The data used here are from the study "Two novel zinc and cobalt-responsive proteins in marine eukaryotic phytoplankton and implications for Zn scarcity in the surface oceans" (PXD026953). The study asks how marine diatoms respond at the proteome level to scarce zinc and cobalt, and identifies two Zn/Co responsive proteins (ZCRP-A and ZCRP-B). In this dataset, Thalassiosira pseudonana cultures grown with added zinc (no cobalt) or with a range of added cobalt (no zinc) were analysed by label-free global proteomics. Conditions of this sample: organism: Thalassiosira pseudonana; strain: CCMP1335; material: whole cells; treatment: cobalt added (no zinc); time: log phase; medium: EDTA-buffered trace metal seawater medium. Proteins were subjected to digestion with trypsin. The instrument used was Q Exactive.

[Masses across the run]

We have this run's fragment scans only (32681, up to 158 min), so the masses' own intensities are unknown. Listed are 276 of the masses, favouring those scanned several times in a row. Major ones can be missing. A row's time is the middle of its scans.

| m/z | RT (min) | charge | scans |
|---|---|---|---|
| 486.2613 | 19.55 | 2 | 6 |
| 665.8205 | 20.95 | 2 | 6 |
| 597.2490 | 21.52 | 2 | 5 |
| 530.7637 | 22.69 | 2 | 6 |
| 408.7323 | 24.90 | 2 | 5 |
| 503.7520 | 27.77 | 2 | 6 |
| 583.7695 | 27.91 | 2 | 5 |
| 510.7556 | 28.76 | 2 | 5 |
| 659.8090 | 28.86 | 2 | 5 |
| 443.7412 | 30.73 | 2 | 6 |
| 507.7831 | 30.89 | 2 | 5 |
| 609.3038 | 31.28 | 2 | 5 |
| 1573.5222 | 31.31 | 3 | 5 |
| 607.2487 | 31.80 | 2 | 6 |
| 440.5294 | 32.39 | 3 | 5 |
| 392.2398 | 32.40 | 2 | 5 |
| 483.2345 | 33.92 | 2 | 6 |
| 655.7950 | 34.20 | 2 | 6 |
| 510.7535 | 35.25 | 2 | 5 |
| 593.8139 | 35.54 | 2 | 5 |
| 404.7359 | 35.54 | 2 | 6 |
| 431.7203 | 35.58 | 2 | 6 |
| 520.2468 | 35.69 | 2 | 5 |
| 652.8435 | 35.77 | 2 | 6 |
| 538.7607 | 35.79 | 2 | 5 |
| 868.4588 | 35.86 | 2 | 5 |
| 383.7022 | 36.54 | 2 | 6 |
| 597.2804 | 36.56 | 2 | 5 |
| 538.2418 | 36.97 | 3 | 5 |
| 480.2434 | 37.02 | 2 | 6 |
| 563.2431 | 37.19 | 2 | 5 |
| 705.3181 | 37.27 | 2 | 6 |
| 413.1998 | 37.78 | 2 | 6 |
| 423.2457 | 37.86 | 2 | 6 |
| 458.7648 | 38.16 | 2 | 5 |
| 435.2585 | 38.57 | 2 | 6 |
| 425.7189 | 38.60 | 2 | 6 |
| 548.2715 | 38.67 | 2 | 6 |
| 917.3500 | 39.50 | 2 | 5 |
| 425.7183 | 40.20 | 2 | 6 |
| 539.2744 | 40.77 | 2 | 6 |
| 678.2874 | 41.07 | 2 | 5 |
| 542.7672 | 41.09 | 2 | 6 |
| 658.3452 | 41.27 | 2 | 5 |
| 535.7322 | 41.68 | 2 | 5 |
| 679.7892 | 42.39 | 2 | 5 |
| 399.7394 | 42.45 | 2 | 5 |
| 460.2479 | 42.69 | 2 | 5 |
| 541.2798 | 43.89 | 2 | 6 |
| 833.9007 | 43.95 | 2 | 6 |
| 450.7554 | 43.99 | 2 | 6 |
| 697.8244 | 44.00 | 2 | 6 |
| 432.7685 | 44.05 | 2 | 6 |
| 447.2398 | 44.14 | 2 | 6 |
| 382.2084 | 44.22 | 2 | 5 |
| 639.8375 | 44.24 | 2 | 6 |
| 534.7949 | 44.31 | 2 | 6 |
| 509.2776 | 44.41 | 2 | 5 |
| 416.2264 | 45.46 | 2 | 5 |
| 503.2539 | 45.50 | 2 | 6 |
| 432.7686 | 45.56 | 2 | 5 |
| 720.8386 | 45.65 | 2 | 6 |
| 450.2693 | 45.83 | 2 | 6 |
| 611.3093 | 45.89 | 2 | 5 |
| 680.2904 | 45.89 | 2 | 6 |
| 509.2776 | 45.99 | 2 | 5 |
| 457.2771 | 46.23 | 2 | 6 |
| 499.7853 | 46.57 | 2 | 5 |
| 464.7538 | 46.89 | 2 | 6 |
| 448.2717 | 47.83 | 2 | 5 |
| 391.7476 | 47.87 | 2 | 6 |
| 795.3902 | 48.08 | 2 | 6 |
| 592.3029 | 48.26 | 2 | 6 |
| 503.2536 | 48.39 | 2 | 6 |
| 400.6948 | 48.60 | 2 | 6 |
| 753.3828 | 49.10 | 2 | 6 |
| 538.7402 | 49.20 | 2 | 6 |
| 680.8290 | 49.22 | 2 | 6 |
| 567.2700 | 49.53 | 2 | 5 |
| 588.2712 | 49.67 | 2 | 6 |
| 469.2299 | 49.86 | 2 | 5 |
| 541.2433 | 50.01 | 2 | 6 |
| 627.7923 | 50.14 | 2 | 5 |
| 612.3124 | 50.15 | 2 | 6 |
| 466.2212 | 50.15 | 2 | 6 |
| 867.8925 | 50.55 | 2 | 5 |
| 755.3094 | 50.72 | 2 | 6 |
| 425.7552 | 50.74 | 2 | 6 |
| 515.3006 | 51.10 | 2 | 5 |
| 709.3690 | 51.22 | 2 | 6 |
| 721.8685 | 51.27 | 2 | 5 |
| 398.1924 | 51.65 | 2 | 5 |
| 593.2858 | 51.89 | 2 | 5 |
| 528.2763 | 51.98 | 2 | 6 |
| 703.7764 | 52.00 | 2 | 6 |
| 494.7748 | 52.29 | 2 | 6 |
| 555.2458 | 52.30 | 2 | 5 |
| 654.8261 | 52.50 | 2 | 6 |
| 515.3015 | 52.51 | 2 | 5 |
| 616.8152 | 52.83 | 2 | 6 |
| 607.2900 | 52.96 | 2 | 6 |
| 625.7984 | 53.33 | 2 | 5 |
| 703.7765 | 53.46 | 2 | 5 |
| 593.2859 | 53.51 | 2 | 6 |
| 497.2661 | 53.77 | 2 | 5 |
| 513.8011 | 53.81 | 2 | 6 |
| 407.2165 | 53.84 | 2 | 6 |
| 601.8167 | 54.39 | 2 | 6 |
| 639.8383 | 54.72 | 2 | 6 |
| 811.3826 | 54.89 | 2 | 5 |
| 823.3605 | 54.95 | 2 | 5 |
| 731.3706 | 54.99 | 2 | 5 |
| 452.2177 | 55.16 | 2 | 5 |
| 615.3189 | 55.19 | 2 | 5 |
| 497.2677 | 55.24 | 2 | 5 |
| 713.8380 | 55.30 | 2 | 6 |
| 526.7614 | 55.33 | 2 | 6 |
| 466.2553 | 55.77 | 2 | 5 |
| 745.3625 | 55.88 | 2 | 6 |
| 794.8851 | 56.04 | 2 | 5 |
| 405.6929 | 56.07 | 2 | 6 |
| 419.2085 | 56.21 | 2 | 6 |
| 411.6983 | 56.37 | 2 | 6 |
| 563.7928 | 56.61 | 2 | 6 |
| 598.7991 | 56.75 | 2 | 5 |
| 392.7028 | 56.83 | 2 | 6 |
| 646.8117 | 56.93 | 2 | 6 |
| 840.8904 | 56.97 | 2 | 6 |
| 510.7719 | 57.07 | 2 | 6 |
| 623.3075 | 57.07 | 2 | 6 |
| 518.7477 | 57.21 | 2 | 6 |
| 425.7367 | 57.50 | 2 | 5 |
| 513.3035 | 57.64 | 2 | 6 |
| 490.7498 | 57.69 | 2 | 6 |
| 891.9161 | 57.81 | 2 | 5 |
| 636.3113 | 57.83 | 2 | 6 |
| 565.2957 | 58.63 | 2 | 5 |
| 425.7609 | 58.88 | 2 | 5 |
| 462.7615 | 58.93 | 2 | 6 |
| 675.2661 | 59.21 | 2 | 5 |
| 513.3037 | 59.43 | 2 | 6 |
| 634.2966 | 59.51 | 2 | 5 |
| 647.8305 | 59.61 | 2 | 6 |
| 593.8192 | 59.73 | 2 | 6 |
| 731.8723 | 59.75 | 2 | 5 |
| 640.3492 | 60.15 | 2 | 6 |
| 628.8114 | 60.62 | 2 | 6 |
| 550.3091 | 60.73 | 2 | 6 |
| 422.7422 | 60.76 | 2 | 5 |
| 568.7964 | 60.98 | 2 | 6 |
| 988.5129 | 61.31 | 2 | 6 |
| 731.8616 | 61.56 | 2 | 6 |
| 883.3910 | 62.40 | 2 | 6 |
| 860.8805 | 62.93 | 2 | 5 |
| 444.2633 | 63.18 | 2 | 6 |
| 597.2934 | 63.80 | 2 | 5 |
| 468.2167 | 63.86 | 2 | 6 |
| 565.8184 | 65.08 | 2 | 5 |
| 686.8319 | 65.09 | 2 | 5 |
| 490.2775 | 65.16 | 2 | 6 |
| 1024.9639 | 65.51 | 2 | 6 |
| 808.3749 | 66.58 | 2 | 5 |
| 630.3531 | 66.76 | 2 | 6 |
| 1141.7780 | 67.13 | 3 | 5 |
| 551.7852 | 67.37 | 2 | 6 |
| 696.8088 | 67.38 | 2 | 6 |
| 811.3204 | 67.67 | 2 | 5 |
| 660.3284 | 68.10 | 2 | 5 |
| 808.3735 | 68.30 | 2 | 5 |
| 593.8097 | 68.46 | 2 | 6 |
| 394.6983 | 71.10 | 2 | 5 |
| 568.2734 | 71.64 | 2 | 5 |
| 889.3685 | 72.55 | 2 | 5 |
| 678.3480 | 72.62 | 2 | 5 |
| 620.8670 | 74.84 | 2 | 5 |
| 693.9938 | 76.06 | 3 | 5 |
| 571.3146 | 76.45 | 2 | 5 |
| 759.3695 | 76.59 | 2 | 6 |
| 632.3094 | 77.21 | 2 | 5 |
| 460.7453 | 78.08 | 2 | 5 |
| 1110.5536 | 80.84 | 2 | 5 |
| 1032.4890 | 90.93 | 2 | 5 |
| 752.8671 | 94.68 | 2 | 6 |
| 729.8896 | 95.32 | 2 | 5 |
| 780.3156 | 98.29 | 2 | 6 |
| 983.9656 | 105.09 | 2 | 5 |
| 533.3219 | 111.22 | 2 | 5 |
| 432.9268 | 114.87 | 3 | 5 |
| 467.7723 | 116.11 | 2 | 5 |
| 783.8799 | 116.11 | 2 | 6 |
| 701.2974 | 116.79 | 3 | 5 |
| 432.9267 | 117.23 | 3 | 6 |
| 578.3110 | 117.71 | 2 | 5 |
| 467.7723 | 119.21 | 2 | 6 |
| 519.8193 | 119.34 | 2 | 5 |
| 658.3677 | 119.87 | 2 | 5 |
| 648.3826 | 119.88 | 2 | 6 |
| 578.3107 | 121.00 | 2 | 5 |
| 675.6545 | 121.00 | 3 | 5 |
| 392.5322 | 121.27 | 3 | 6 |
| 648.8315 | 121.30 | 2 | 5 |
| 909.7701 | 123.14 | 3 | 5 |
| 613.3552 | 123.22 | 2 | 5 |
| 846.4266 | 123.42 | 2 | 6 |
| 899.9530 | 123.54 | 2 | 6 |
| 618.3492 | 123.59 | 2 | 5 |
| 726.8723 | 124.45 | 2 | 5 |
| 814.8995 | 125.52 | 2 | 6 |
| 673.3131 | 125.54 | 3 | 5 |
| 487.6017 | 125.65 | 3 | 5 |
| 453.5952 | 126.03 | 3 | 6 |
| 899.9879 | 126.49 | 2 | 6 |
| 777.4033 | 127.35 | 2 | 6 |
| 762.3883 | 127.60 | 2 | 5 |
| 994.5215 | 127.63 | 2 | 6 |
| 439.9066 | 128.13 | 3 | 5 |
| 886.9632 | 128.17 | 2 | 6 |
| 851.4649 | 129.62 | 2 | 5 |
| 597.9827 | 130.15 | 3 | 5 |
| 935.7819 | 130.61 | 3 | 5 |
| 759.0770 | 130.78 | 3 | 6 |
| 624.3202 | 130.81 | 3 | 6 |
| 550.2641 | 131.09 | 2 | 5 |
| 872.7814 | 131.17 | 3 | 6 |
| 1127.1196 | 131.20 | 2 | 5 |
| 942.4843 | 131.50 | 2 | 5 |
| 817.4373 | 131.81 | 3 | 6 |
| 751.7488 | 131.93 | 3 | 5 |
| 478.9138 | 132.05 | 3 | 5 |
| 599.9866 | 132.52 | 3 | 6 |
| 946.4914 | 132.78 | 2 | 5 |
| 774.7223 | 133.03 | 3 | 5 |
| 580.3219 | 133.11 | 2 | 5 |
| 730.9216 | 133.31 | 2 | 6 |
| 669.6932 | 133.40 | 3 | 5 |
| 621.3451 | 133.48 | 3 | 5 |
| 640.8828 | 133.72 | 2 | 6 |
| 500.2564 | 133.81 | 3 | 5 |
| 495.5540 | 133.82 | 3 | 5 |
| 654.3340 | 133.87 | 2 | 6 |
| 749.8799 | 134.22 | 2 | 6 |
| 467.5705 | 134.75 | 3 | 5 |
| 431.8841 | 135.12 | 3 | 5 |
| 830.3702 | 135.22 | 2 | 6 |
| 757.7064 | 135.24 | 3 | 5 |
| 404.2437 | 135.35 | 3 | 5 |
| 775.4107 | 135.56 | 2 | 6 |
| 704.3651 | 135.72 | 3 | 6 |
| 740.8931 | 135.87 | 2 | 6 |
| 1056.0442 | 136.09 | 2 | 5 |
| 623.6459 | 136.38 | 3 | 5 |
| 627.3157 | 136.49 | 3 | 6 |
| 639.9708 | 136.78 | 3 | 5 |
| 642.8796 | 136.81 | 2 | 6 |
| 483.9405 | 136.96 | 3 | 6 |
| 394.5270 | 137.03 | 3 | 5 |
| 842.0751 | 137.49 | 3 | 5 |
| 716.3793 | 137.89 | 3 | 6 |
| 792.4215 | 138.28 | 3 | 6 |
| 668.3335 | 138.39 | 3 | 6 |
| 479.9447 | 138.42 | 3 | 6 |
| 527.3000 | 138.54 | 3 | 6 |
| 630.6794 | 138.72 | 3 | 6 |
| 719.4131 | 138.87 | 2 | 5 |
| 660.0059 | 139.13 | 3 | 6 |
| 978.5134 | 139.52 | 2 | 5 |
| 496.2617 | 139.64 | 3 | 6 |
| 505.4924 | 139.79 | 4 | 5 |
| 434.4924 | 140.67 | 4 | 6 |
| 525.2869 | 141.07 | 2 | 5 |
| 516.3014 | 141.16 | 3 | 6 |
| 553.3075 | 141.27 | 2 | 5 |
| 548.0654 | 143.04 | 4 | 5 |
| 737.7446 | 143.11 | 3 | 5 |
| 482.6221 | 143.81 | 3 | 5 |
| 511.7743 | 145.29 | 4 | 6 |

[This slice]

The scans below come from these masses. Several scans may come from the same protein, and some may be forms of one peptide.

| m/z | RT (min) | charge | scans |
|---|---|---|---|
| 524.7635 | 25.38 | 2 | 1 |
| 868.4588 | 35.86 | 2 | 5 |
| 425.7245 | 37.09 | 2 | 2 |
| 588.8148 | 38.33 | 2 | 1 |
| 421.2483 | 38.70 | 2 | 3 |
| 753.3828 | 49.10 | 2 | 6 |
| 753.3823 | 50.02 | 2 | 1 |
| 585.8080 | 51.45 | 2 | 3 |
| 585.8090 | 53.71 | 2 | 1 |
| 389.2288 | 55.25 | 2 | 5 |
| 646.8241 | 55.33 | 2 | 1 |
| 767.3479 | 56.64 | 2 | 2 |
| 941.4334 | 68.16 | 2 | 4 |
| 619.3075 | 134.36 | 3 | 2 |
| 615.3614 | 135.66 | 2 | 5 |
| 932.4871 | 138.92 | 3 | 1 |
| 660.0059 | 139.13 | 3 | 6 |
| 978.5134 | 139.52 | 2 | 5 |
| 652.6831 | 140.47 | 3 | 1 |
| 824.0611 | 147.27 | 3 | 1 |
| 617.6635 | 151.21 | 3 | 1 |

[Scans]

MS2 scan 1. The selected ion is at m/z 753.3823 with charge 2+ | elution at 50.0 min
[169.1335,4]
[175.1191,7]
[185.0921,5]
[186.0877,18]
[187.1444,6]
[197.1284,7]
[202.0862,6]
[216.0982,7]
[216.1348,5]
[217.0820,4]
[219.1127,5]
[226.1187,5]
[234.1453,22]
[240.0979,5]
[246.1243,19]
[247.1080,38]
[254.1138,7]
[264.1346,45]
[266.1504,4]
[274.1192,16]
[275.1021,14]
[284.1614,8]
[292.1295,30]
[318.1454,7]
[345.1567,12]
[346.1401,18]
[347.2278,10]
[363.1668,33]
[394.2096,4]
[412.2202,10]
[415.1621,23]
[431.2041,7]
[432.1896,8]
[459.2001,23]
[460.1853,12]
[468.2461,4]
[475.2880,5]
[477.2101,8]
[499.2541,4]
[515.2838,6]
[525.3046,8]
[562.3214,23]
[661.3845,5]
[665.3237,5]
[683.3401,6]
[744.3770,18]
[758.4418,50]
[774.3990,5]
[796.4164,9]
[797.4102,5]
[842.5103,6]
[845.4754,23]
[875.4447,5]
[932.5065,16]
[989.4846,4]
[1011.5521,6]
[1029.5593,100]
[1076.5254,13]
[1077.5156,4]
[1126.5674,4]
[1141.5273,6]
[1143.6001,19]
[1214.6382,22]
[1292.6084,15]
Putative IDs: {"QYANPSSPVSQISK": "very strong"}
Source protein: Thiazole synthase (thiG, A0T103, Thalassiosira pseudonana)
Peak annotations: {"y2": 234.1453, "y3": 347.2278, "y4": 475.2880, "y5": 562.3214, "y6": 661.3845, "y7": 758.4418, "y8": 845.4754, "y9": 932.5065, "y10": 1029.5593, "y10 2+": 515.2838, "y11": 1143.6001, "y12": 1214.6382, "b2": 292.1295, "b3": 363.1668, "b4": 477.2101, "y2-H2O": 216.1348, "y10-H2O": 1011.5521, "y11-NH3": 1126.5674, "b2-H2O": 274.1192, "b2-NH3": 275.1021, "b3-H2O": 345.1567, "b3-NH3": 346.1401, "b4-H2O": 459.2001, "b4-NH3": 460.1853, "b11-H2O": 1141.5273, "a2": 264.1346, "p-H2O 2+": 744.3770, "internal-PV-CO": 169.1335, "internal-PS": 185.0921, "internal-AN": 186.0877, "internal-PV": 197.1284, "internal-SQ": 216.0982, "internal-SPV-H2O": 266.1504, "internal-SPV": 284.1614, "internal-PVSQ": 412.2202, "internal-PSSPV": 468.2461, "internal-PVSQI": 525.3046}

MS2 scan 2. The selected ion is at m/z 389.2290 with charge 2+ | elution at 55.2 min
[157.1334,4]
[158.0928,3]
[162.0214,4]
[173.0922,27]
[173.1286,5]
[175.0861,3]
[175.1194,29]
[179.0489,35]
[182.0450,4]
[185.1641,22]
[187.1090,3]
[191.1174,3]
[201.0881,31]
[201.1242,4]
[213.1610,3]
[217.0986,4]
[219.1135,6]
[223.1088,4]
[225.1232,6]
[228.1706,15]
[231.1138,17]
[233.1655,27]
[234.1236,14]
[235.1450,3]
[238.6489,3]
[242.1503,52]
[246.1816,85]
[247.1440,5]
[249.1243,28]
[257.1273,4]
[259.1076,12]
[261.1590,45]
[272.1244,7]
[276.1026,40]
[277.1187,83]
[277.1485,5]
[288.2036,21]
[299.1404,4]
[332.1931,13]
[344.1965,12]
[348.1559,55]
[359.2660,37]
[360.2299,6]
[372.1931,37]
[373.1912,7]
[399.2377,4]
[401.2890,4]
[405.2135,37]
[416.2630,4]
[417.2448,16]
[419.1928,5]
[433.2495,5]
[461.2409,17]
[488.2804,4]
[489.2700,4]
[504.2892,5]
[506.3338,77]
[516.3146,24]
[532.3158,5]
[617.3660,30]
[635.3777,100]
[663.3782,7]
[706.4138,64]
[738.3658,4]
Putative IDs: {"AAEFLVK": "strong"}
Source protein: Thiazole synthase (thiG, A0T103, Thalassiosira pseudonana)
Peak annotations: {"y2": 246.1816, "y3": 359.2660, "y4": 506.3338, "y5": 635.3777, "y6": 706.4138, "b3": 272.1244, "b4": 419.1928, "y2-H2O": 228.1706, "y5-H2O": 617.3660, "internal-AEF": 348.1559, "internal-FLV": 360.2299, "internal-AEFL": 461.2409, "internal-EFLV": 489.2700}

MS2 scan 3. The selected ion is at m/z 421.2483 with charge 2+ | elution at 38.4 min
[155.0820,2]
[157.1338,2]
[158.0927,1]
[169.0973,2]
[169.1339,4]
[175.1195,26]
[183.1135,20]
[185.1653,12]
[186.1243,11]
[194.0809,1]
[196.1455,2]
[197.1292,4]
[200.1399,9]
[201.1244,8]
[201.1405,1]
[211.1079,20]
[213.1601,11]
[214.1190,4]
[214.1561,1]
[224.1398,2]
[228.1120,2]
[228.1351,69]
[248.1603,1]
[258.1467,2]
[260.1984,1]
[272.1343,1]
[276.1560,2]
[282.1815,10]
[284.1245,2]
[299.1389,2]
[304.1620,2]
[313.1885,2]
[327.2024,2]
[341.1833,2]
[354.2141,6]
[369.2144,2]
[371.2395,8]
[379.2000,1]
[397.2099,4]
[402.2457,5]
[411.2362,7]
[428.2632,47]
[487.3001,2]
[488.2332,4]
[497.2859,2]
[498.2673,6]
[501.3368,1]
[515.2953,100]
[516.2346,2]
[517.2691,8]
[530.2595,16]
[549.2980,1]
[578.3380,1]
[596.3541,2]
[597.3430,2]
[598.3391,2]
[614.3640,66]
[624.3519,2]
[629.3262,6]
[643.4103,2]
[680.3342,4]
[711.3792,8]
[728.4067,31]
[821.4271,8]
Putative IDs: {"LNVSGPVR": "very strong"}
Source protein: RS20, ribosomal protein 20 40S small ribosomal subunit (RS20, B8C138, Thalassiosira pseudonana)
Peak annotations: {"y1": 175.1195, "y3": 371.2395, "y4": 428.2632, "y5": 515.2953, "y6": 614.3640, "y7": 728.4067, "b2": 228.1351, "b3": 327.2024, "y1-NH3": 158.0927, "y3-NH3": 354.2141, "y4-NH3": 411.2362, "y5-H2O": 497.2859, "y5-NH3": 498.2673, "y6-H2O": 596.3541, "y6-NH3": 597.3430, "y7-NH3": 711.3792, "b2-NH3": 211.1079, "b4-NH3": 397.2099, "a2": 200.1399, "internal-GP": 155.0820, "internal-PV-CO": 169.1339, "internal-NV-CO": 186.1243, "internal-PV": 197.1292, "internal-NV": 214.1190, "internal-VSGP": 341.1833}

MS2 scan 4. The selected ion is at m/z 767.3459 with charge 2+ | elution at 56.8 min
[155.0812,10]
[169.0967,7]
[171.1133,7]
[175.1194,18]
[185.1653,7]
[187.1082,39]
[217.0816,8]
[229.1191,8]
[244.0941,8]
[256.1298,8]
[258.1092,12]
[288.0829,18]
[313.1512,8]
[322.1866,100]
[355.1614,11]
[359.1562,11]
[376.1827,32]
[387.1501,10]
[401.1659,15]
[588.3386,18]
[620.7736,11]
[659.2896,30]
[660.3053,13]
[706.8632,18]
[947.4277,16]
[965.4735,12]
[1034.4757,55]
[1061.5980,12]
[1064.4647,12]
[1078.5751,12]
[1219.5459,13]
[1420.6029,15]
Putative IDs: {"IGDDVSEDDLVNDK": "very strong"}
Source protein: AMP-dependent synthetase/ligase domain-containing protein (THAPSDRAFT_262242, B8BZX2, Thalassiosira pseudonana)
Peak annotations: {"y3": 376.1827, "y5": 588.3386, "y8": 947.4277, "y9": 1034.4757, "y13": 1420.6029, "b2": 171.1133, "b4": 401.1659, "y3-NH3": 359.1562, "internal-GDD": 288.0829, "internal-GDDV": 387.1501}

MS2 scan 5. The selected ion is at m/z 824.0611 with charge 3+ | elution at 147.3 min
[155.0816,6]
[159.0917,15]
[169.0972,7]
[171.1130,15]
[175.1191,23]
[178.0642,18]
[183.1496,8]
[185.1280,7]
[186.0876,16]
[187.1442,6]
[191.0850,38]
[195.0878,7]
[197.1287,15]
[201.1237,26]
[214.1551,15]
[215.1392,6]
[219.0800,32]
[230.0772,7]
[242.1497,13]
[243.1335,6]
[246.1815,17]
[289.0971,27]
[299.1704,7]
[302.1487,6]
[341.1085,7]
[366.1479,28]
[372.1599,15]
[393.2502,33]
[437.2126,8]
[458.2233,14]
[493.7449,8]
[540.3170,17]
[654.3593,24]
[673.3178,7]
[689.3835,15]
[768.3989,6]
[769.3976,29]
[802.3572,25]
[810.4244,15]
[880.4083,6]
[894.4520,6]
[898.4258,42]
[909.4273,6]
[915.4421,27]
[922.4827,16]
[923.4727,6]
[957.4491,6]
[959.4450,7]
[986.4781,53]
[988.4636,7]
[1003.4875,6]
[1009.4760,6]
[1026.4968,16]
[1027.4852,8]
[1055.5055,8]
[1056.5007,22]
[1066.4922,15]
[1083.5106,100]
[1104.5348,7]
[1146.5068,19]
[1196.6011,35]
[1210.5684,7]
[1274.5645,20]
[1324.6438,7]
Putative IDs: {"M[Oxidation]AFLGHELAC[Carbamidomethyl]QLGQEDNFFVK": "strong"}
Source protein: Thiazole synthase (thiG, A0T103, Thalassiosira pseudonana)
Peak annotations: {"y2": 246.1815, "y3": 393.2502, "y3 2+": 197.1287, "y4": 540.3170, "y5": 654.3593, "y6": 769.3976, "y7": 898.4258, "y8": 1026.4968, "y9": 1083.5106, "y10": 1196.6011, "y11": 1324.6438, "b2": 219.0800, "b3": 366.1479, "b6": 673.3178, "b7": 802.3572, "b8": 915.4421, "b8 2+": 458.2233, "b9": 986.4781, "b9 2+": 493.7449, "b10": 1146.5068, "b11": 1274.5645, "y8-NH3": 1009.4760, "y9-NH3": 1066.4922, "y16-NH3 2+": 959.4450, "b2-CH4SO": 155.0816, "b3-CH4SO": 302.1487, "b9-CH4SO": 922.4827, "b11-CH4SO": 1210.5684, "a2": 191.0850, "internal-LG": 171.1130, "internal-LA": 185.1280, "internal-GQ": 186.0876, "internal-GH": 195.0878, "internal-QL-CO": 214.1551, "internal-EL-CO": 215.1392, "internal-DN": 230.0772, "internal-QL": 242.1497, "internal-EL": 243.1335, "internal-C[Carbamidomethyl]Q": 289.0971, "internal-QLG": 299.1704, "internal-LGHE": 437.2126}

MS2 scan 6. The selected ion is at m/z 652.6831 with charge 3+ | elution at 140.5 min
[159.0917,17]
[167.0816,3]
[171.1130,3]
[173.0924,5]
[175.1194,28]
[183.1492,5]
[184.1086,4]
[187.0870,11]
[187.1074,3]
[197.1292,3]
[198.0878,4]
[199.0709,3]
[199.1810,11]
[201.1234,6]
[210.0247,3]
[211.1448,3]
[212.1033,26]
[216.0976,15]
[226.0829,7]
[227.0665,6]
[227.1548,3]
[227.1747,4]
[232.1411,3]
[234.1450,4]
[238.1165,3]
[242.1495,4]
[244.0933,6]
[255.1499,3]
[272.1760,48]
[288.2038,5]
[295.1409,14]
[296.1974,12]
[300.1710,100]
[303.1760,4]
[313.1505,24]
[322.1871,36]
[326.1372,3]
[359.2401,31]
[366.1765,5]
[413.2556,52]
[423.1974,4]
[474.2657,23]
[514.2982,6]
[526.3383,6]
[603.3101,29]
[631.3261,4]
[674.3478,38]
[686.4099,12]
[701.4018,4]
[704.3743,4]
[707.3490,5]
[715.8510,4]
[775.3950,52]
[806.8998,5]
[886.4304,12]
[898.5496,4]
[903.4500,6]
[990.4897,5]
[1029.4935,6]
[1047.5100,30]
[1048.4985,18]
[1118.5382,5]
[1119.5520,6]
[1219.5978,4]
Putative IDs: {"LWLLPNTAGSQTAEDAIR": "strong"}
Source protein: Thiazole synthase (thiG, A0T103, Thalassiosira pseudonana)
Peak annotations: {"y1": 175.1194, "y2": 288.2038, "y3": 359.2401, "y4": 474.2657, "y5": 603.3101, "y6": 674.3478, "y7": 775.3950, "y8": 903.4500, "y9": 990.4897, "y10": 1047.5100, "y11": 1118.5382, "y12": 1219.5978, "y14 2+": 715.8510, "b2": 300.1710, "b3": 413.2556, "b4": 526.3383, "y8-NH3": 886.4304, "y10-H2O": 1029.4935, "a2": 272.1760, "internal-TA": 173.0924, "internal-LP-CO": 183.1492, "internal-PN-CO": 184.1086, "internal-NT-H2O": 198.0878, "internal-LL-CO": 199.1810, "internal-LP": 211.1448, "internal-PN": 212.1033, "internal-NT": 216.0976, "internal-LL": 227.1747, "internal-PNT-H2O": 295.1409, "internal-PNT": 313.1505, "immonium W": 159.0917}

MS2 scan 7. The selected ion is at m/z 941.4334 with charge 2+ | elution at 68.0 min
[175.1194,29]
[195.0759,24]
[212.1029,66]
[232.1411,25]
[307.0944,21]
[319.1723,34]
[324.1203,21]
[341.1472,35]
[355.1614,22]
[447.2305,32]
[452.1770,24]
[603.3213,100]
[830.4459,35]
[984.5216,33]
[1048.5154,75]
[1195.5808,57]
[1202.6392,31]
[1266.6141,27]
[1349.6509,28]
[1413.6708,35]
Putative IDs: {"NPEQM[Oxidation]AFAM[Oxidation]NLGVQSGR": "very strong"}
Source protein: Thiazole synthase (thiG, A0T103, Thalassiosira pseudonana)
Peak annotations: {"y1": 175.1194, "y2": 232.1411, "y3": 319.1723, "y4": 447.2305, "y6": 603.3213, "y8": 830.4459, "y10": 1048.5154, "y11": 1195.5808, "y12": 1266.6141, "y13": 1413.6708, "b2": 212.1029, "b3": 341.1472, "y10-CH4SO": 984.5216, "b2-NH3": 195.0759, "b3-NH3": 324.1203, "b4-NH3": 452.1770, "internal-PEQ": 355.1614}

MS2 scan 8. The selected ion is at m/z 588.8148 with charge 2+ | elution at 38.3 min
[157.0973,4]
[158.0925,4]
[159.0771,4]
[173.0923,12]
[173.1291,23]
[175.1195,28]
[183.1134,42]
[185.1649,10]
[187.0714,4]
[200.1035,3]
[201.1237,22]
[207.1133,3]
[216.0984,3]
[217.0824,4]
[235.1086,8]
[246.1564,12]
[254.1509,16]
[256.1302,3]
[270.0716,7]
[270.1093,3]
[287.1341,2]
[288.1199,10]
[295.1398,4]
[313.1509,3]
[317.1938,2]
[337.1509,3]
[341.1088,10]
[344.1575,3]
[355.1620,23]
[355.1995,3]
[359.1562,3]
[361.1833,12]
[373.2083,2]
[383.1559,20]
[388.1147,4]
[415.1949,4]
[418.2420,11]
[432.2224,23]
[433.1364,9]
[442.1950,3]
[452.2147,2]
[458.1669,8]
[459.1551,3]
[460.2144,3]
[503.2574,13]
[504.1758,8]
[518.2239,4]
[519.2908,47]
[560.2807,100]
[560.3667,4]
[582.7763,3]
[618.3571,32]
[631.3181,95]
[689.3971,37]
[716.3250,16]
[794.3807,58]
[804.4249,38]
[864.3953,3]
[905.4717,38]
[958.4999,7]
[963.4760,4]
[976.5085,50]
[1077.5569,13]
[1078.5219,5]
Putative IDs: {"VTATDAVTTAAR": "very strong"}
Source protein: pyruvate kinase (THAPSDRAFT_4875, B8C0J6, Thalassiosira pseudonana)
Peak annotations: {"y1": 175.1195, "y2": 246.1564, "y3": 317.1938, "y4": 418.2420, "y5": 519.2908, "y6": 618.3571, "y7": 689.3971, "y8": 804.4249, "y9": 905.4717, "y10": 976.5085, "y11": 1077.5569, "b2": 201.1237, "b4": 373.2083, "y1-NH3": 158.0925, "y10-H2O": 958.4999, "b2-H2O": 183.1134, "b3-H2O": 254.1509, "b4-H2O": 355.1995, "a2": 173.1291, "internal-DA-CO": 159.0771, "internal-TA": 173.0923, "internal-DA": 187.0714, "internal-TD": 217.0824, "internal-ATD-H2O": 270.1093, "internal-ATD": 288.1199, "internal-ATDA": 359.1562}

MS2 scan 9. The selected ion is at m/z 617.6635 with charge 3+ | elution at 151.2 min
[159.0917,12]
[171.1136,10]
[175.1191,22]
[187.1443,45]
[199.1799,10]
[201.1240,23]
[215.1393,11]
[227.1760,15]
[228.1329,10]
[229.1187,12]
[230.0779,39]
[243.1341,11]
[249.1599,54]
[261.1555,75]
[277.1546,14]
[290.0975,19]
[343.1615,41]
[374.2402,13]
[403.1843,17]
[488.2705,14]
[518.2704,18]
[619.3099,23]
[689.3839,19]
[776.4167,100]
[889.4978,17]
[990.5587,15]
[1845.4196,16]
Putative IDs: {"YIDNLLETISSDLLNK": "very strong"}
Source protein: ATP synthase subunit b', chloroplastic (atpF2, A0T0P1, Thalassiosira pseudonana)
Peak annotations: {"y2": 261.1555, "y3": 374.2402, "y6": 689.3839, "y7": 776.4167, "y8": 889.4978, "b2": 277.1546, "b5": 619.3099, "a2": 249.1599, "internal-TI-CO": 187.1443, "internal-LL-CO": 199.1799, "internal-IS": 201.1240, "internal-TI": 215.1393, "internal-LL": 227.1760, "internal-NL": 228.1329, "internal-ID": 229.1187, "internal-DN": 230.0779, "internal-LE": 243.1341, "internal-SSD": 290.0975, "internal-IDN": 343.1615, "internal-ISSD": 403.1843}

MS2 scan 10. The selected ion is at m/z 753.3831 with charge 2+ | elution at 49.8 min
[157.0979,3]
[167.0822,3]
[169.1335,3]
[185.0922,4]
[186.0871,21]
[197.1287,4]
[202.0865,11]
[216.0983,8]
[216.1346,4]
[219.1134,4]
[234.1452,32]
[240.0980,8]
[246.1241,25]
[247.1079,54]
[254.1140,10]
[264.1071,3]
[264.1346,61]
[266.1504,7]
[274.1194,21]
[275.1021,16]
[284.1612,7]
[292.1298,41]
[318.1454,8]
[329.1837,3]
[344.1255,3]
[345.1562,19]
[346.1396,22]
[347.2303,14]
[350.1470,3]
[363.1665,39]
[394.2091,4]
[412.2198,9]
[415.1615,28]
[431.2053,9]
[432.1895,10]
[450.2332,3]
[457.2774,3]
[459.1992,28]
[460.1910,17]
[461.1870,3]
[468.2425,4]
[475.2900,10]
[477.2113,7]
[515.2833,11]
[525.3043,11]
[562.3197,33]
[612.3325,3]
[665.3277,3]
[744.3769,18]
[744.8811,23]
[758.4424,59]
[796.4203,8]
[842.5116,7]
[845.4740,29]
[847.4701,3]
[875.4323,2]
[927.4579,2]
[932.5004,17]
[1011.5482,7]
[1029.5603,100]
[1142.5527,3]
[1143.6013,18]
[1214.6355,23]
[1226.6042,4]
The same precursor as scan 1 and at about the same time. Shared peaks include that scan's y5, y7, y8, y9, y10, y10 2+, y11 and y12.
Putative IDs: {"QYANPSSPVSQISK": "very strong"}
Source protein: Thiazole synthase (thiG, A0T103, Thalassiosira pseudonana)
Peak annotations: {"y2": 234.1452, "y3": 347.2303, "y4": 475.2900, "y5": 562.3197, "y7": 758.4424, "y8": 845.4740, "y9": 932.5004, "y10": 1029.5603, "y10 2+": 515.2833, "y11": 1143.6013, "y12": 1214.6355, "b2": 292.1298, "b3": 363.1665, "b4": 477.2113, "y2-H2O": 216.1346, "y4-H2O": 457.2774, "y10-H2O": 1011.5482, "b2-H2O": 274.1194, "b2-NH3": 275.1021, "b3-H2O": 345.1562, "b3-NH3": 346.1396, "b4-H2O": 459.1992, "a2": 264.1346, "p-H2O 2+": 744.3769, "internal-PS-CO": 157.0979, "internal-PS-H2O": 167.0822, "internal-PV-CO": 169.1335, "internal-PS": 185.0922, "internal-AN": 186.0871, "internal-PV": 197.1287, "internal-SQ": 216.0983, "internal-SPV-H2O": 266.1504, "internal-SPV": 284.1612, "internal-SQI": 329.1837, "internal-PVSQ": 412.2198, "internal-PSSPV": 468.2425, "internal-PVSQI": 525.3043, "internal-PVSQIS": 612.3325, "p-H2O 2+ 13C": 744.8811}

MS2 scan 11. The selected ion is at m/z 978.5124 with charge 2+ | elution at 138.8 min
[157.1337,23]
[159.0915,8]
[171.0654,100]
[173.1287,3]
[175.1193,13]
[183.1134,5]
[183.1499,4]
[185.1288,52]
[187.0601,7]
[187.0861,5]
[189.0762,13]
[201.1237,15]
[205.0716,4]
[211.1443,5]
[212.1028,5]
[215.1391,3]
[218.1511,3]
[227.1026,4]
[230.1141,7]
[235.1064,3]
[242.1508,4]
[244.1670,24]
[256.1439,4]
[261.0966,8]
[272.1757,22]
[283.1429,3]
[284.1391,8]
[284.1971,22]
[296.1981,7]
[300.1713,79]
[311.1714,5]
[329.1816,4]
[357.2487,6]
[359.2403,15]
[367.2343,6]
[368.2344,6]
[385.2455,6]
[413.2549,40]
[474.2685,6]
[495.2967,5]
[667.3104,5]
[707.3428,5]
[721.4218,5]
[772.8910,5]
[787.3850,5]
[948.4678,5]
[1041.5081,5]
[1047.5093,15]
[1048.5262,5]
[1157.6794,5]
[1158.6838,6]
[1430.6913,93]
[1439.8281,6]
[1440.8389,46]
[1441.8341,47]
Same neutral mass as scan 6, at another charge, but 2 min earlier. Shared peaks include scan 6's b2, b3, y1, y3, y4 and y10.
Putative IDs: {"LWLLPNTAGSQTAEDAIR": "strong"}
Source protein: Thiazole synthase (thiG, A0T103, Thalassiosira pseudonana)
Peak annotations: {"y1": 175.1193, "y3": 359.2403, "y4": 474.2685, "y10": 1047.5093, "y14": 1430.6913, "b2": 300.1713, "b3": 413.2549, "a2": 272.1757, "internal-TAG-H2O": 212.1028, "internal-TAG": 230.1141, "immonium W": 159.0915}

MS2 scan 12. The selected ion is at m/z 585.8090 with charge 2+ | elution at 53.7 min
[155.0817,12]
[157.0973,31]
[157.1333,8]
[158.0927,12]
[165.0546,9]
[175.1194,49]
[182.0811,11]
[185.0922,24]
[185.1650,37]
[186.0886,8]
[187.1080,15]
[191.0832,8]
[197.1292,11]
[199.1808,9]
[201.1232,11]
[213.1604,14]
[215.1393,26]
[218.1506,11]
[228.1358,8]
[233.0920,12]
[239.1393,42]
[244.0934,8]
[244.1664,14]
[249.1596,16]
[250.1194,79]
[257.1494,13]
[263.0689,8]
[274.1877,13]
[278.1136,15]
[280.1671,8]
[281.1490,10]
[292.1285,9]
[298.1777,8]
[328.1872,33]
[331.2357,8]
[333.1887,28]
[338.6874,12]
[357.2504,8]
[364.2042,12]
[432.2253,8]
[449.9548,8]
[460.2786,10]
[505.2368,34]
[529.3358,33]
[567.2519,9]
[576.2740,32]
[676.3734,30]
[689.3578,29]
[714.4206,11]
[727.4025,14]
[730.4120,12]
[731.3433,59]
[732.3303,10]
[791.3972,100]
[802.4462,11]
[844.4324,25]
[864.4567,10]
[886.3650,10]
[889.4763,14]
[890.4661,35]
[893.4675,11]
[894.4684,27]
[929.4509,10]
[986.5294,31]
Putative IDs: {"PSPSLLAGDTGR": "very strong"}
Source protein: Succinate dehydrogenase [ubiquinone] cytochrome b small subunit (THAPSDRAFT_22842, B8C3G4, Thalassiosira pseudonana)
Peak annotations: {"y1": 175.1194, "y3": 333.1887, "y5": 505.2368, "y6": 576.2740, "y7": 689.3578, "y8": 802.4462, "y9": 889.4763, "y10": 986.5294, "b2": 185.0922, "y1-NH3": 158.0927, "a2": 157.0973, "internal-AGD": 244.0934, "internal-PSL-H2O": 280.1671, "internal-PSL": 298.1777}

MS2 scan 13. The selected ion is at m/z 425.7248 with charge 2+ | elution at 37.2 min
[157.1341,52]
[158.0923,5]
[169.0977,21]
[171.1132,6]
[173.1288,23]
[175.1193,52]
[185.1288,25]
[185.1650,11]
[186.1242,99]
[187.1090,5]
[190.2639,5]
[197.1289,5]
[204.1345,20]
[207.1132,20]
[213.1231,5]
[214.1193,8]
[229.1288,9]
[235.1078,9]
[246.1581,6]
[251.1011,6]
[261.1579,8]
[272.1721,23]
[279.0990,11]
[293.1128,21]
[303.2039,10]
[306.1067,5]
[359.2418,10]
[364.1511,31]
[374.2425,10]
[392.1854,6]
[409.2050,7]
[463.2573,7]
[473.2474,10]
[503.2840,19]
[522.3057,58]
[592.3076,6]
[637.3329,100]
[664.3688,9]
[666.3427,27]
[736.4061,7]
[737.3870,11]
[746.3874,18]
Putative IDs: {"NVDYIAR": "very strong"}
Source protein: Aspartate aminotransferase (AAT1_2, B5YN39, Thalassiosira pseudonana)
Peak annotations: {"y1": 175.1193, "y2": 246.1581, "y3": 359.2418, "y4": 522.3057, "y5": 637.3329, "y6": 736.4061, "b2": 214.1193, "y1-NH3": 158.0923, "y2-NH3": 229.1288, "a2": 186.1242, "internal-IA-CO": 157.1341, "internal-IA": 185.1288, "internal-DY": 279.0990, "internal-DYI": 392.1854}

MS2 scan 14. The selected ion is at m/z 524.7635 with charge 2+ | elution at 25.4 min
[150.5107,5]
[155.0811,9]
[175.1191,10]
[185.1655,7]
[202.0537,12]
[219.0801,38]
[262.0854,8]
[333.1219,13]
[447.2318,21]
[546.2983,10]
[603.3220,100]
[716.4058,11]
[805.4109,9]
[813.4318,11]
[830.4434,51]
Compared with scan 7, the neutral mass is about 833.34 Da lighter. The peaks in common include that scan's y1, y4, y6 and y8.
Putative IDs: {"AM[Oxidation]NLGVQSGR": "very strong"}
Source protein: Thiazole synthase (thiG, A0T103, Thalassiosira pseudonana)
Peak annotations: {"y1": 175.1191, "y4": 447.2318, "y5": 546.2983, "y6": 603.3220, "y7": 716.4058, "y8": 830.4434, "b2": 219.0801, "b3": 333.1219, "b2-CH4SO": 155.0811, "internal-M[Oxidation]N": 262.0854}

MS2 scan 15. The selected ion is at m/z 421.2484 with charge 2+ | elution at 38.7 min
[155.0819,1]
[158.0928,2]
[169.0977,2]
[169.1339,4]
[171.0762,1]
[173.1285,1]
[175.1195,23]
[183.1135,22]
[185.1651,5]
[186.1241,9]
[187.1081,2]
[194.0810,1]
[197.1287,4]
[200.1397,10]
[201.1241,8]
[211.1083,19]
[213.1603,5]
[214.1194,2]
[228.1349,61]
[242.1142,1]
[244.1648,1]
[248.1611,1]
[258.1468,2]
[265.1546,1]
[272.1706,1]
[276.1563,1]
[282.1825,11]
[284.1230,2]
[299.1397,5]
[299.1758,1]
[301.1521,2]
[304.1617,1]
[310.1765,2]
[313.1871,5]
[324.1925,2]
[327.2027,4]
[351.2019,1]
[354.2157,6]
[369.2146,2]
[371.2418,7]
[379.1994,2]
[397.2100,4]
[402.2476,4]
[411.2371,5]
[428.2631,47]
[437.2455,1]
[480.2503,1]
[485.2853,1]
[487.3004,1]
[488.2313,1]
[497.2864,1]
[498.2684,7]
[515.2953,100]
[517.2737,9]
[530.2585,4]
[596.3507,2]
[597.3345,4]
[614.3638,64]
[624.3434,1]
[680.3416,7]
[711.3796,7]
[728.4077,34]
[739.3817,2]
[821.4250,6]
Same precursor as scan 3 and at about the same time. The peaks in common include that scan's b2, b3, y1, y3, y4, y5, y6 and y7.
Putative IDs: {"LNVSGPVR": "very strong"}
Source protein: RS20, ribosomal protein 20 40S small ribosomal subunit (RS20, B8C138, Thalassiosira pseudonana)
Peak annotations: {"y1": 175.1195, "y3": 371.2418, "y4": 428.2631, "y5": 515.2953, "y6": 614.3638, "y7": 728.4077, "b2": 228.1349, "b3": 327.2027, "y1-NH3": 158.0928, "y3-NH3": 354.2157, "y4-NH3": 411.2371, "y5-H2O": 497.2864, "y5-NH3": 498.2684, "y6-H2O": 596.3507, "y6-NH3": 597.3345, "y6-NH3 2+": 299.1758, "y7-NH3": 711.3796, "b2-NH3": 211.1083, "b3-NH3": 310.1765, "b4-NH3": 397.2100, "a2": 200.1397, "internal-GP": 155.0819, "internal-VS-H2O": 169.0977, "internal-PV-CO": 169.1339, "internal-NV-CO": 186.1241, "internal-VS": 187.1081, "internal-PV": 197.1287, "internal-NV": 214.1194, "internal-SGP": 242.1142, "internal-NVS": 301.1521}

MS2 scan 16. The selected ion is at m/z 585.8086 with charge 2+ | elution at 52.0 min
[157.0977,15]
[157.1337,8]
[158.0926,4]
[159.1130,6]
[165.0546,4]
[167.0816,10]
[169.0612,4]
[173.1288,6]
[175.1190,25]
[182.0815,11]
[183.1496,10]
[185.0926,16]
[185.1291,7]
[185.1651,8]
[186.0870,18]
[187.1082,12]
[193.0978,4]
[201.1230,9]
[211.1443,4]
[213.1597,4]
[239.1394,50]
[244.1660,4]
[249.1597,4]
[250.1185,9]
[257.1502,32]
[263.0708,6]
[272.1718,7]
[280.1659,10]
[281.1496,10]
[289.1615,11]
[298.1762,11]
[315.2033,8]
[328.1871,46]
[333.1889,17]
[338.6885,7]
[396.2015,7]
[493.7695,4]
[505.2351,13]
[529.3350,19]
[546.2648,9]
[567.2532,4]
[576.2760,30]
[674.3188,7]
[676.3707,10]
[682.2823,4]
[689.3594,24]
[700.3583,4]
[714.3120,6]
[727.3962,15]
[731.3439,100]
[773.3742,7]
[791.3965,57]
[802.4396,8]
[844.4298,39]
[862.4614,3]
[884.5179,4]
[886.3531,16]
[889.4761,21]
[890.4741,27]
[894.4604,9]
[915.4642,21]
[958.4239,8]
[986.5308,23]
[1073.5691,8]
The same precursor as scan 12, but 2 min earlier. The peaks in common include that scan's y1, y3, y5, y6, y7, y8, y9 and y10.
Putative IDs: {"PSPSLLAGDTGR": "very strong"}
Source protein: Succinate dehydrogenase [ubiquinone] cytochrome b small subunit (THAPSDRAFT_22842, B8C3G4, Thalassiosira pseudonana)
Peak annotations: {"y1": 175.1190, "y3": 333.1889, "y5": 505.2351, "y6": 576.2760, "y7": 689.3594, "y8": 802.4396, "y9": 889.4761, "y10": 986.5308, "y10 2+": 493.7695, "y11": 1073.5691, "b2": 185.0926, "y1-NH3": 158.0926, "b2-H2O": 167.0816, "a2": 157.0977, "internal-PSL-H2O": 280.1659, "internal-PSL": 298.1762}

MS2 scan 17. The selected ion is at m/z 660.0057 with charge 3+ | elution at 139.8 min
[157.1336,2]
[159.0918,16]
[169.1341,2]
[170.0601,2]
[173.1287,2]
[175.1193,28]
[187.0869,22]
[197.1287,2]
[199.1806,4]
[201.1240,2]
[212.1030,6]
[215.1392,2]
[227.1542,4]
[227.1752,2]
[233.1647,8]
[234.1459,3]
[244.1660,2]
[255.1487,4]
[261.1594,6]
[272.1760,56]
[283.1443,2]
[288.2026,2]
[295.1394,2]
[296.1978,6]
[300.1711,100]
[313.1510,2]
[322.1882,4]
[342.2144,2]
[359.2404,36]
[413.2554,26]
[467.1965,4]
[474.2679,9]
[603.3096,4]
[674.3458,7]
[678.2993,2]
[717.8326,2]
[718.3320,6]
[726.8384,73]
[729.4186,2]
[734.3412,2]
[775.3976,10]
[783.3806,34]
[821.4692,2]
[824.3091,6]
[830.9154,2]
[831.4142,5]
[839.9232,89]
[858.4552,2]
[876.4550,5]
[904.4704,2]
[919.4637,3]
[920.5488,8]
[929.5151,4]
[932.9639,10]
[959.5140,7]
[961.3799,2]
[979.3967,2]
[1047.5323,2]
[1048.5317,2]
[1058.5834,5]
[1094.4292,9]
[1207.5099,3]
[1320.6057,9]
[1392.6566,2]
Putative IDs: unknown

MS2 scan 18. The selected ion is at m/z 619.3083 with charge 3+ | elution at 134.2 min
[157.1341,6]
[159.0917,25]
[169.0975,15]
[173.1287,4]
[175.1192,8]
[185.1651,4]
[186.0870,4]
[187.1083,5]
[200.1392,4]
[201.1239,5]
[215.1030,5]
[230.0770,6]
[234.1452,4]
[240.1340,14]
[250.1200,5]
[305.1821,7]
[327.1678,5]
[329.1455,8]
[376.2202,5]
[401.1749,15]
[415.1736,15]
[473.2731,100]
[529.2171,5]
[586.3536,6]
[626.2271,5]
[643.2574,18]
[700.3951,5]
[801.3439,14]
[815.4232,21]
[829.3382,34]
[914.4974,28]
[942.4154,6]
Putative IDs: {"NYHNNWIVDNIPAASK": "very strong"}
Source protein: Transmembrane 9 superfamily member (THAPSDRAFT_24735, B8CBW0, Thalassiosira pseudonana)
Peak annotations: {"y2": 234.1452, "y3": 305.1821, "y4": 376.2202, "y5": 473.2731, "y6": 586.3536, "y7": 700.3951, "y8": 815.4232, "y9": 914.4974, "b3": 415.1736, "b4": 529.2171, "b5": 643.2574, "b6": 829.3382, "b7": 942.4154, "b5-NH3": 626.2271, "a2": 250.1200, "a6": 801.3439, "internal-PA": 169.0975, "internal-VD-CO": 187.1083, "internal-VD": 215.1030, "internal-DN": 230.0770, "internal-PAA": 240.1340, "internal-PAAS": 327.1678, "internal-VDN": 329.1455, "immonium W": 159.0917}

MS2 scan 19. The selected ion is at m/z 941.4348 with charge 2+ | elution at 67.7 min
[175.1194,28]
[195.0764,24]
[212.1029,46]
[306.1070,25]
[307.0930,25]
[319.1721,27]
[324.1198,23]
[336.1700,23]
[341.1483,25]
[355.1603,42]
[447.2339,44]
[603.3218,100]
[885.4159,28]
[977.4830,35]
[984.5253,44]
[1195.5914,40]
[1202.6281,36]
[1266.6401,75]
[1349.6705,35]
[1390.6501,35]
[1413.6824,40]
The same precursor as scan 7 and at about the same time. Shared peaks include scan 7's b3, y1, y3, y4, y6, y11, y12 and y13.
Putative IDs: {"NPEQM[Oxidation]AFAM[Oxidation]NLGVQSGR": "very strong"}
Source protein: Thiazole synthase (thiG, A0T103, Thalassiosira pseudonana)
Peak annotations: {"y1": 175.1194, "y3": 319.1721, "y4": 447.2339, "y6": 603.3218, "y9": 977.4830, "y11": 1195.5914, "y12": 1266.6401, "y13": 1413.6824, "b2": 212.1029, "b3": 341.1483, "y10-CH4SO": 984.5253, "y12-CH4SO": 1202.6281, "y13-CH4SO": 1349.6705, "b2-NH3": 195.0764, "b3-NH3": 324.1198, "internal-PEQ": 355.1603}

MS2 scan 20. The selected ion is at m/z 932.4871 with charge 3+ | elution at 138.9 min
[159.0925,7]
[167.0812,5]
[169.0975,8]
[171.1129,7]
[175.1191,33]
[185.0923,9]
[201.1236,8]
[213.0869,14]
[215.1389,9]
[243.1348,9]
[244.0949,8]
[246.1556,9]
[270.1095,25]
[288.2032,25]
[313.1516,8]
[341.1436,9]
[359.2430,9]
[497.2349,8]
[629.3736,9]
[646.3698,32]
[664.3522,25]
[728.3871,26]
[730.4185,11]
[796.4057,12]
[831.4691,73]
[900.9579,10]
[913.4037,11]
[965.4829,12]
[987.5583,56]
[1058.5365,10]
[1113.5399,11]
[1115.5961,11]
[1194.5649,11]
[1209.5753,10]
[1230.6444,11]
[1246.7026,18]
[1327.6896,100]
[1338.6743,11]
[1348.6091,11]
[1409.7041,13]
Putative IDs: {"GLDQTIQDEIIEIPDGAGVTTAQALAR": "strong"}
Source protein: Cysteine synthase (CYS3, B8BQD6, Thalassiosira pseudonana)
Peak annotations: {"y1": 175.1191, "y2": 246.1556, "y3": 359.2430, "y6": 629.3736, "y7": 730.4185, "y8": 831.4691, "y10": 987.5583, "y13": 1230.6444, "y14": 1327.6896, "y14 2+": 664.3522, "b2": 171.1129, "b10": 1113.5399, "b5-H2O": 497.2349, "internal-PD-CO": 185.0923, "internal-VT": 201.1236, "internal-PD": 213.0869, "internal-TI": 215.1389, "internal-EI": 243.1348, "internal-DQ": 244.0949, "internal-PDG": 270.1095, "internal-PDGA": 341.1436}

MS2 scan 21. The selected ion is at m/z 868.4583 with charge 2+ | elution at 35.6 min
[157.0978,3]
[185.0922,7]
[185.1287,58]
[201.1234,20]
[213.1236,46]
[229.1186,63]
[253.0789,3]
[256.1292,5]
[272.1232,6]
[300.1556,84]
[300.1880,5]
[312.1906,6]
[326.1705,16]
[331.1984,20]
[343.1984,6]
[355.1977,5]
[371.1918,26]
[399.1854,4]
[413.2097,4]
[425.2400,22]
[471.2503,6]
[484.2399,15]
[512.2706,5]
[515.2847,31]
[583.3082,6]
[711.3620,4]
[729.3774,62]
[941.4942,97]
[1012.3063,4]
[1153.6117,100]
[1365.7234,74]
Putative IDs: not identified

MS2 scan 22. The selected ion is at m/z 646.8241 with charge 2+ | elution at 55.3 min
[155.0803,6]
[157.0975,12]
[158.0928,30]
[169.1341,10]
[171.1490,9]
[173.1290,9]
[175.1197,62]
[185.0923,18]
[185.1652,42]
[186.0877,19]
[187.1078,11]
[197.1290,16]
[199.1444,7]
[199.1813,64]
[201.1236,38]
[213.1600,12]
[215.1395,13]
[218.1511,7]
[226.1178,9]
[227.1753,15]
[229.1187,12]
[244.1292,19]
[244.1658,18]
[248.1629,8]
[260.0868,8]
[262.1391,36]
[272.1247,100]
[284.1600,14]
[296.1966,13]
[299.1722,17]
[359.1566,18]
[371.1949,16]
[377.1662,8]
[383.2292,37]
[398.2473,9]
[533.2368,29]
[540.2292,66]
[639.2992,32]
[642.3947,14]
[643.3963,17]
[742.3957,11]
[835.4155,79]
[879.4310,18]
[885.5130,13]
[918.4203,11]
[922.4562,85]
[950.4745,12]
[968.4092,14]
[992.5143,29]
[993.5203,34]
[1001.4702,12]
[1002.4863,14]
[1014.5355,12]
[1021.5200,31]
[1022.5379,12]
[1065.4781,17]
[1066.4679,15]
Putative IDs: {"GDVVSPVVYDDK": "very strong"}
Source protein: Uncharacterized protein (THAPSDRAFT_11337, B8LDR1, Thalassiosira pseudonana)
Peak annotations: {"y2": 262.1391, "y3": 377.1662, "y4": 540.2292, "y5": 639.2992, "y7": 835.4155, "y8": 922.4562, "y9": 1021.5200, "b3": 272.1247, "b4": 371.1949, "y3-H2O": 359.1566, "a3": 244.1292, "internal-VSP": 284.1600, "internal-PVV": 296.1966, "internal-VVSP": 383.2292}

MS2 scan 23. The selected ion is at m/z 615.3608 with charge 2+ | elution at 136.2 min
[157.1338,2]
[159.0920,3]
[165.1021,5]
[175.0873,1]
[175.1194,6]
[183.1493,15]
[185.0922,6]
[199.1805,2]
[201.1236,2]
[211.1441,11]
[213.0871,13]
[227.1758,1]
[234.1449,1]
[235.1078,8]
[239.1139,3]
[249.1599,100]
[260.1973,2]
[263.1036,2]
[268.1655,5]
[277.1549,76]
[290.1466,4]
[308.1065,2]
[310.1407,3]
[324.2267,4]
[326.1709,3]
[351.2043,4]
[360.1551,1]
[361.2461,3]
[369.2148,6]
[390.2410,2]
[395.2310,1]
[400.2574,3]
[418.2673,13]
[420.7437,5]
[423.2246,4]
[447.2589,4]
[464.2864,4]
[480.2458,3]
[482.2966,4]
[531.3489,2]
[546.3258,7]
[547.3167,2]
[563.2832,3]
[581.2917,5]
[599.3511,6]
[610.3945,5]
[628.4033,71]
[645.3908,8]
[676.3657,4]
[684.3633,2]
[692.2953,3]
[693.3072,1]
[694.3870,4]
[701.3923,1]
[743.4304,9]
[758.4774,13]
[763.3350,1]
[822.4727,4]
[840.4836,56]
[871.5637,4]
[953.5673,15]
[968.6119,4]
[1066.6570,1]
Putative IDs: {"YLLPDPIGTLK": "very strong"}
Source protein: Thiazole synthase (thiG, A0T103, Thalassiosira pseudonana)
Peak annotations: {"y2": 260.1973, "y3": 361.2461, "y4": 418.2673, "y5": 531.3489, "y6": 628.4033, "y7": 743.4304, "y8": 840.4836, "y8 2+": 420.7437, "y9": 953.5673, "y10": 1066.6570, "b2": 277.1549, "b3": 390.2410, "y4-H2O": 400.2574, "y6-H2O": 610.3945, "y8-H2O": 822.4727, "a2": 249.1599, "internal-LP-CO": 183.1493, "internal-PD-CO": 185.0922, "internal-LL-CO": 199.1805, "internal-LP": 211.1441, "internal-PD": 213.0871, "internal-LL": 227.1758, "internal-PIG": 268.1655, "internal-PDP": 310.1407, "internal-LLP": 324.2267, "internal-LPD": 326.1709, "internal-PIGT": 369.2148, "internal-LPDP": 423.2246, "internal-PDPIG": 480.2458, "internal-PIGTL": 482.2966, "internal-PDPIGT": 581.2917}

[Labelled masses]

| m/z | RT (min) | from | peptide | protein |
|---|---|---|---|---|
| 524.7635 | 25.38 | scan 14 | AM[Oxidation]NLGVQSGR | thiG |
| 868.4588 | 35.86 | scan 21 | unknown | - |
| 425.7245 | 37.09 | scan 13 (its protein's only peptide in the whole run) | NVDYIAR | Aspartate aminotransferase (B5YN39) (rests on one peptide) |
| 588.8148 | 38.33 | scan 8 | VTATDAVTTAAR | pyruvate kinase (B8C0J6) |
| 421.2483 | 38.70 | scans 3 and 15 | LNVSGPVR | RS20 |
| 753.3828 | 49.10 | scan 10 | QYANPSSPVSQISK | thiG |
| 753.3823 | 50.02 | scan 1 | QYANPSSPVSQISK | thiG |
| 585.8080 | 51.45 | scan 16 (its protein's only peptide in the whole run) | PSPSLLAGDTGR | Succinate dehydrogenase [ubiquinone] cytochrome b small subunit (B8C3G4) (rests on one peptide) |
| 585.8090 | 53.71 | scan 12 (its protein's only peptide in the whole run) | PSPSLLAGDTGR | Succinate dehydrogenase [ubiquinone] cytochrome b small subunit (B8C3G4) (rests on one peptide) |
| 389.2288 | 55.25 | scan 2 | AAEFLVK | thiG |
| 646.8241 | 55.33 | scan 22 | GDVVSPVVYDDK | Uncharacterized protein (B8LDR1) |
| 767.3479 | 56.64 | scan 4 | IGDDVSEDDLVNDK | AMP-dependent synthetase/ligase domain-containing protein (B8BZX2) |
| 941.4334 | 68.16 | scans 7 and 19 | NPEQM[Oxidation]AFAM[Oxidation]NLGVQSGR | thiG |
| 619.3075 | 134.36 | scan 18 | NYHNNWIVDNIPAASK | Transmembrane 9 superfamily member (B8CBW0) |
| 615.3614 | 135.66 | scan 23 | YLLPDPIGTLK | thiG |
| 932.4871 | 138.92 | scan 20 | GLDQTIQDEIIEIPDGAGVTTAQALAR | CYS3 |
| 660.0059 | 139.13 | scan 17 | unknown | - |
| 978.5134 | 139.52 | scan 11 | LWLLPNTAGSQTAEDAIR | thiG |
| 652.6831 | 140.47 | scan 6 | LWLLPNTAGSQTAEDAIR | thiG |
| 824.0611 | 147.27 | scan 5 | M[Oxidation]AFLGHELAC[Carbamidomethyl]QLGQEDNFFVK | thiG |
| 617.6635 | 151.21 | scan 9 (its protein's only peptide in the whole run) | YIDNLLETISSDLLNK | atpF2 (rests on one peptide) |

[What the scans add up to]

- Scans 1, 2, 5, 6, 7, 10, 11, 14, 19 and 23: 7 peptides of Thiazole synthase (thiG, A0T103, Thalassiosira pseudonana). These scans cover residues 71-109, 118-135, 226-242 and 254-267 of its 269 residues.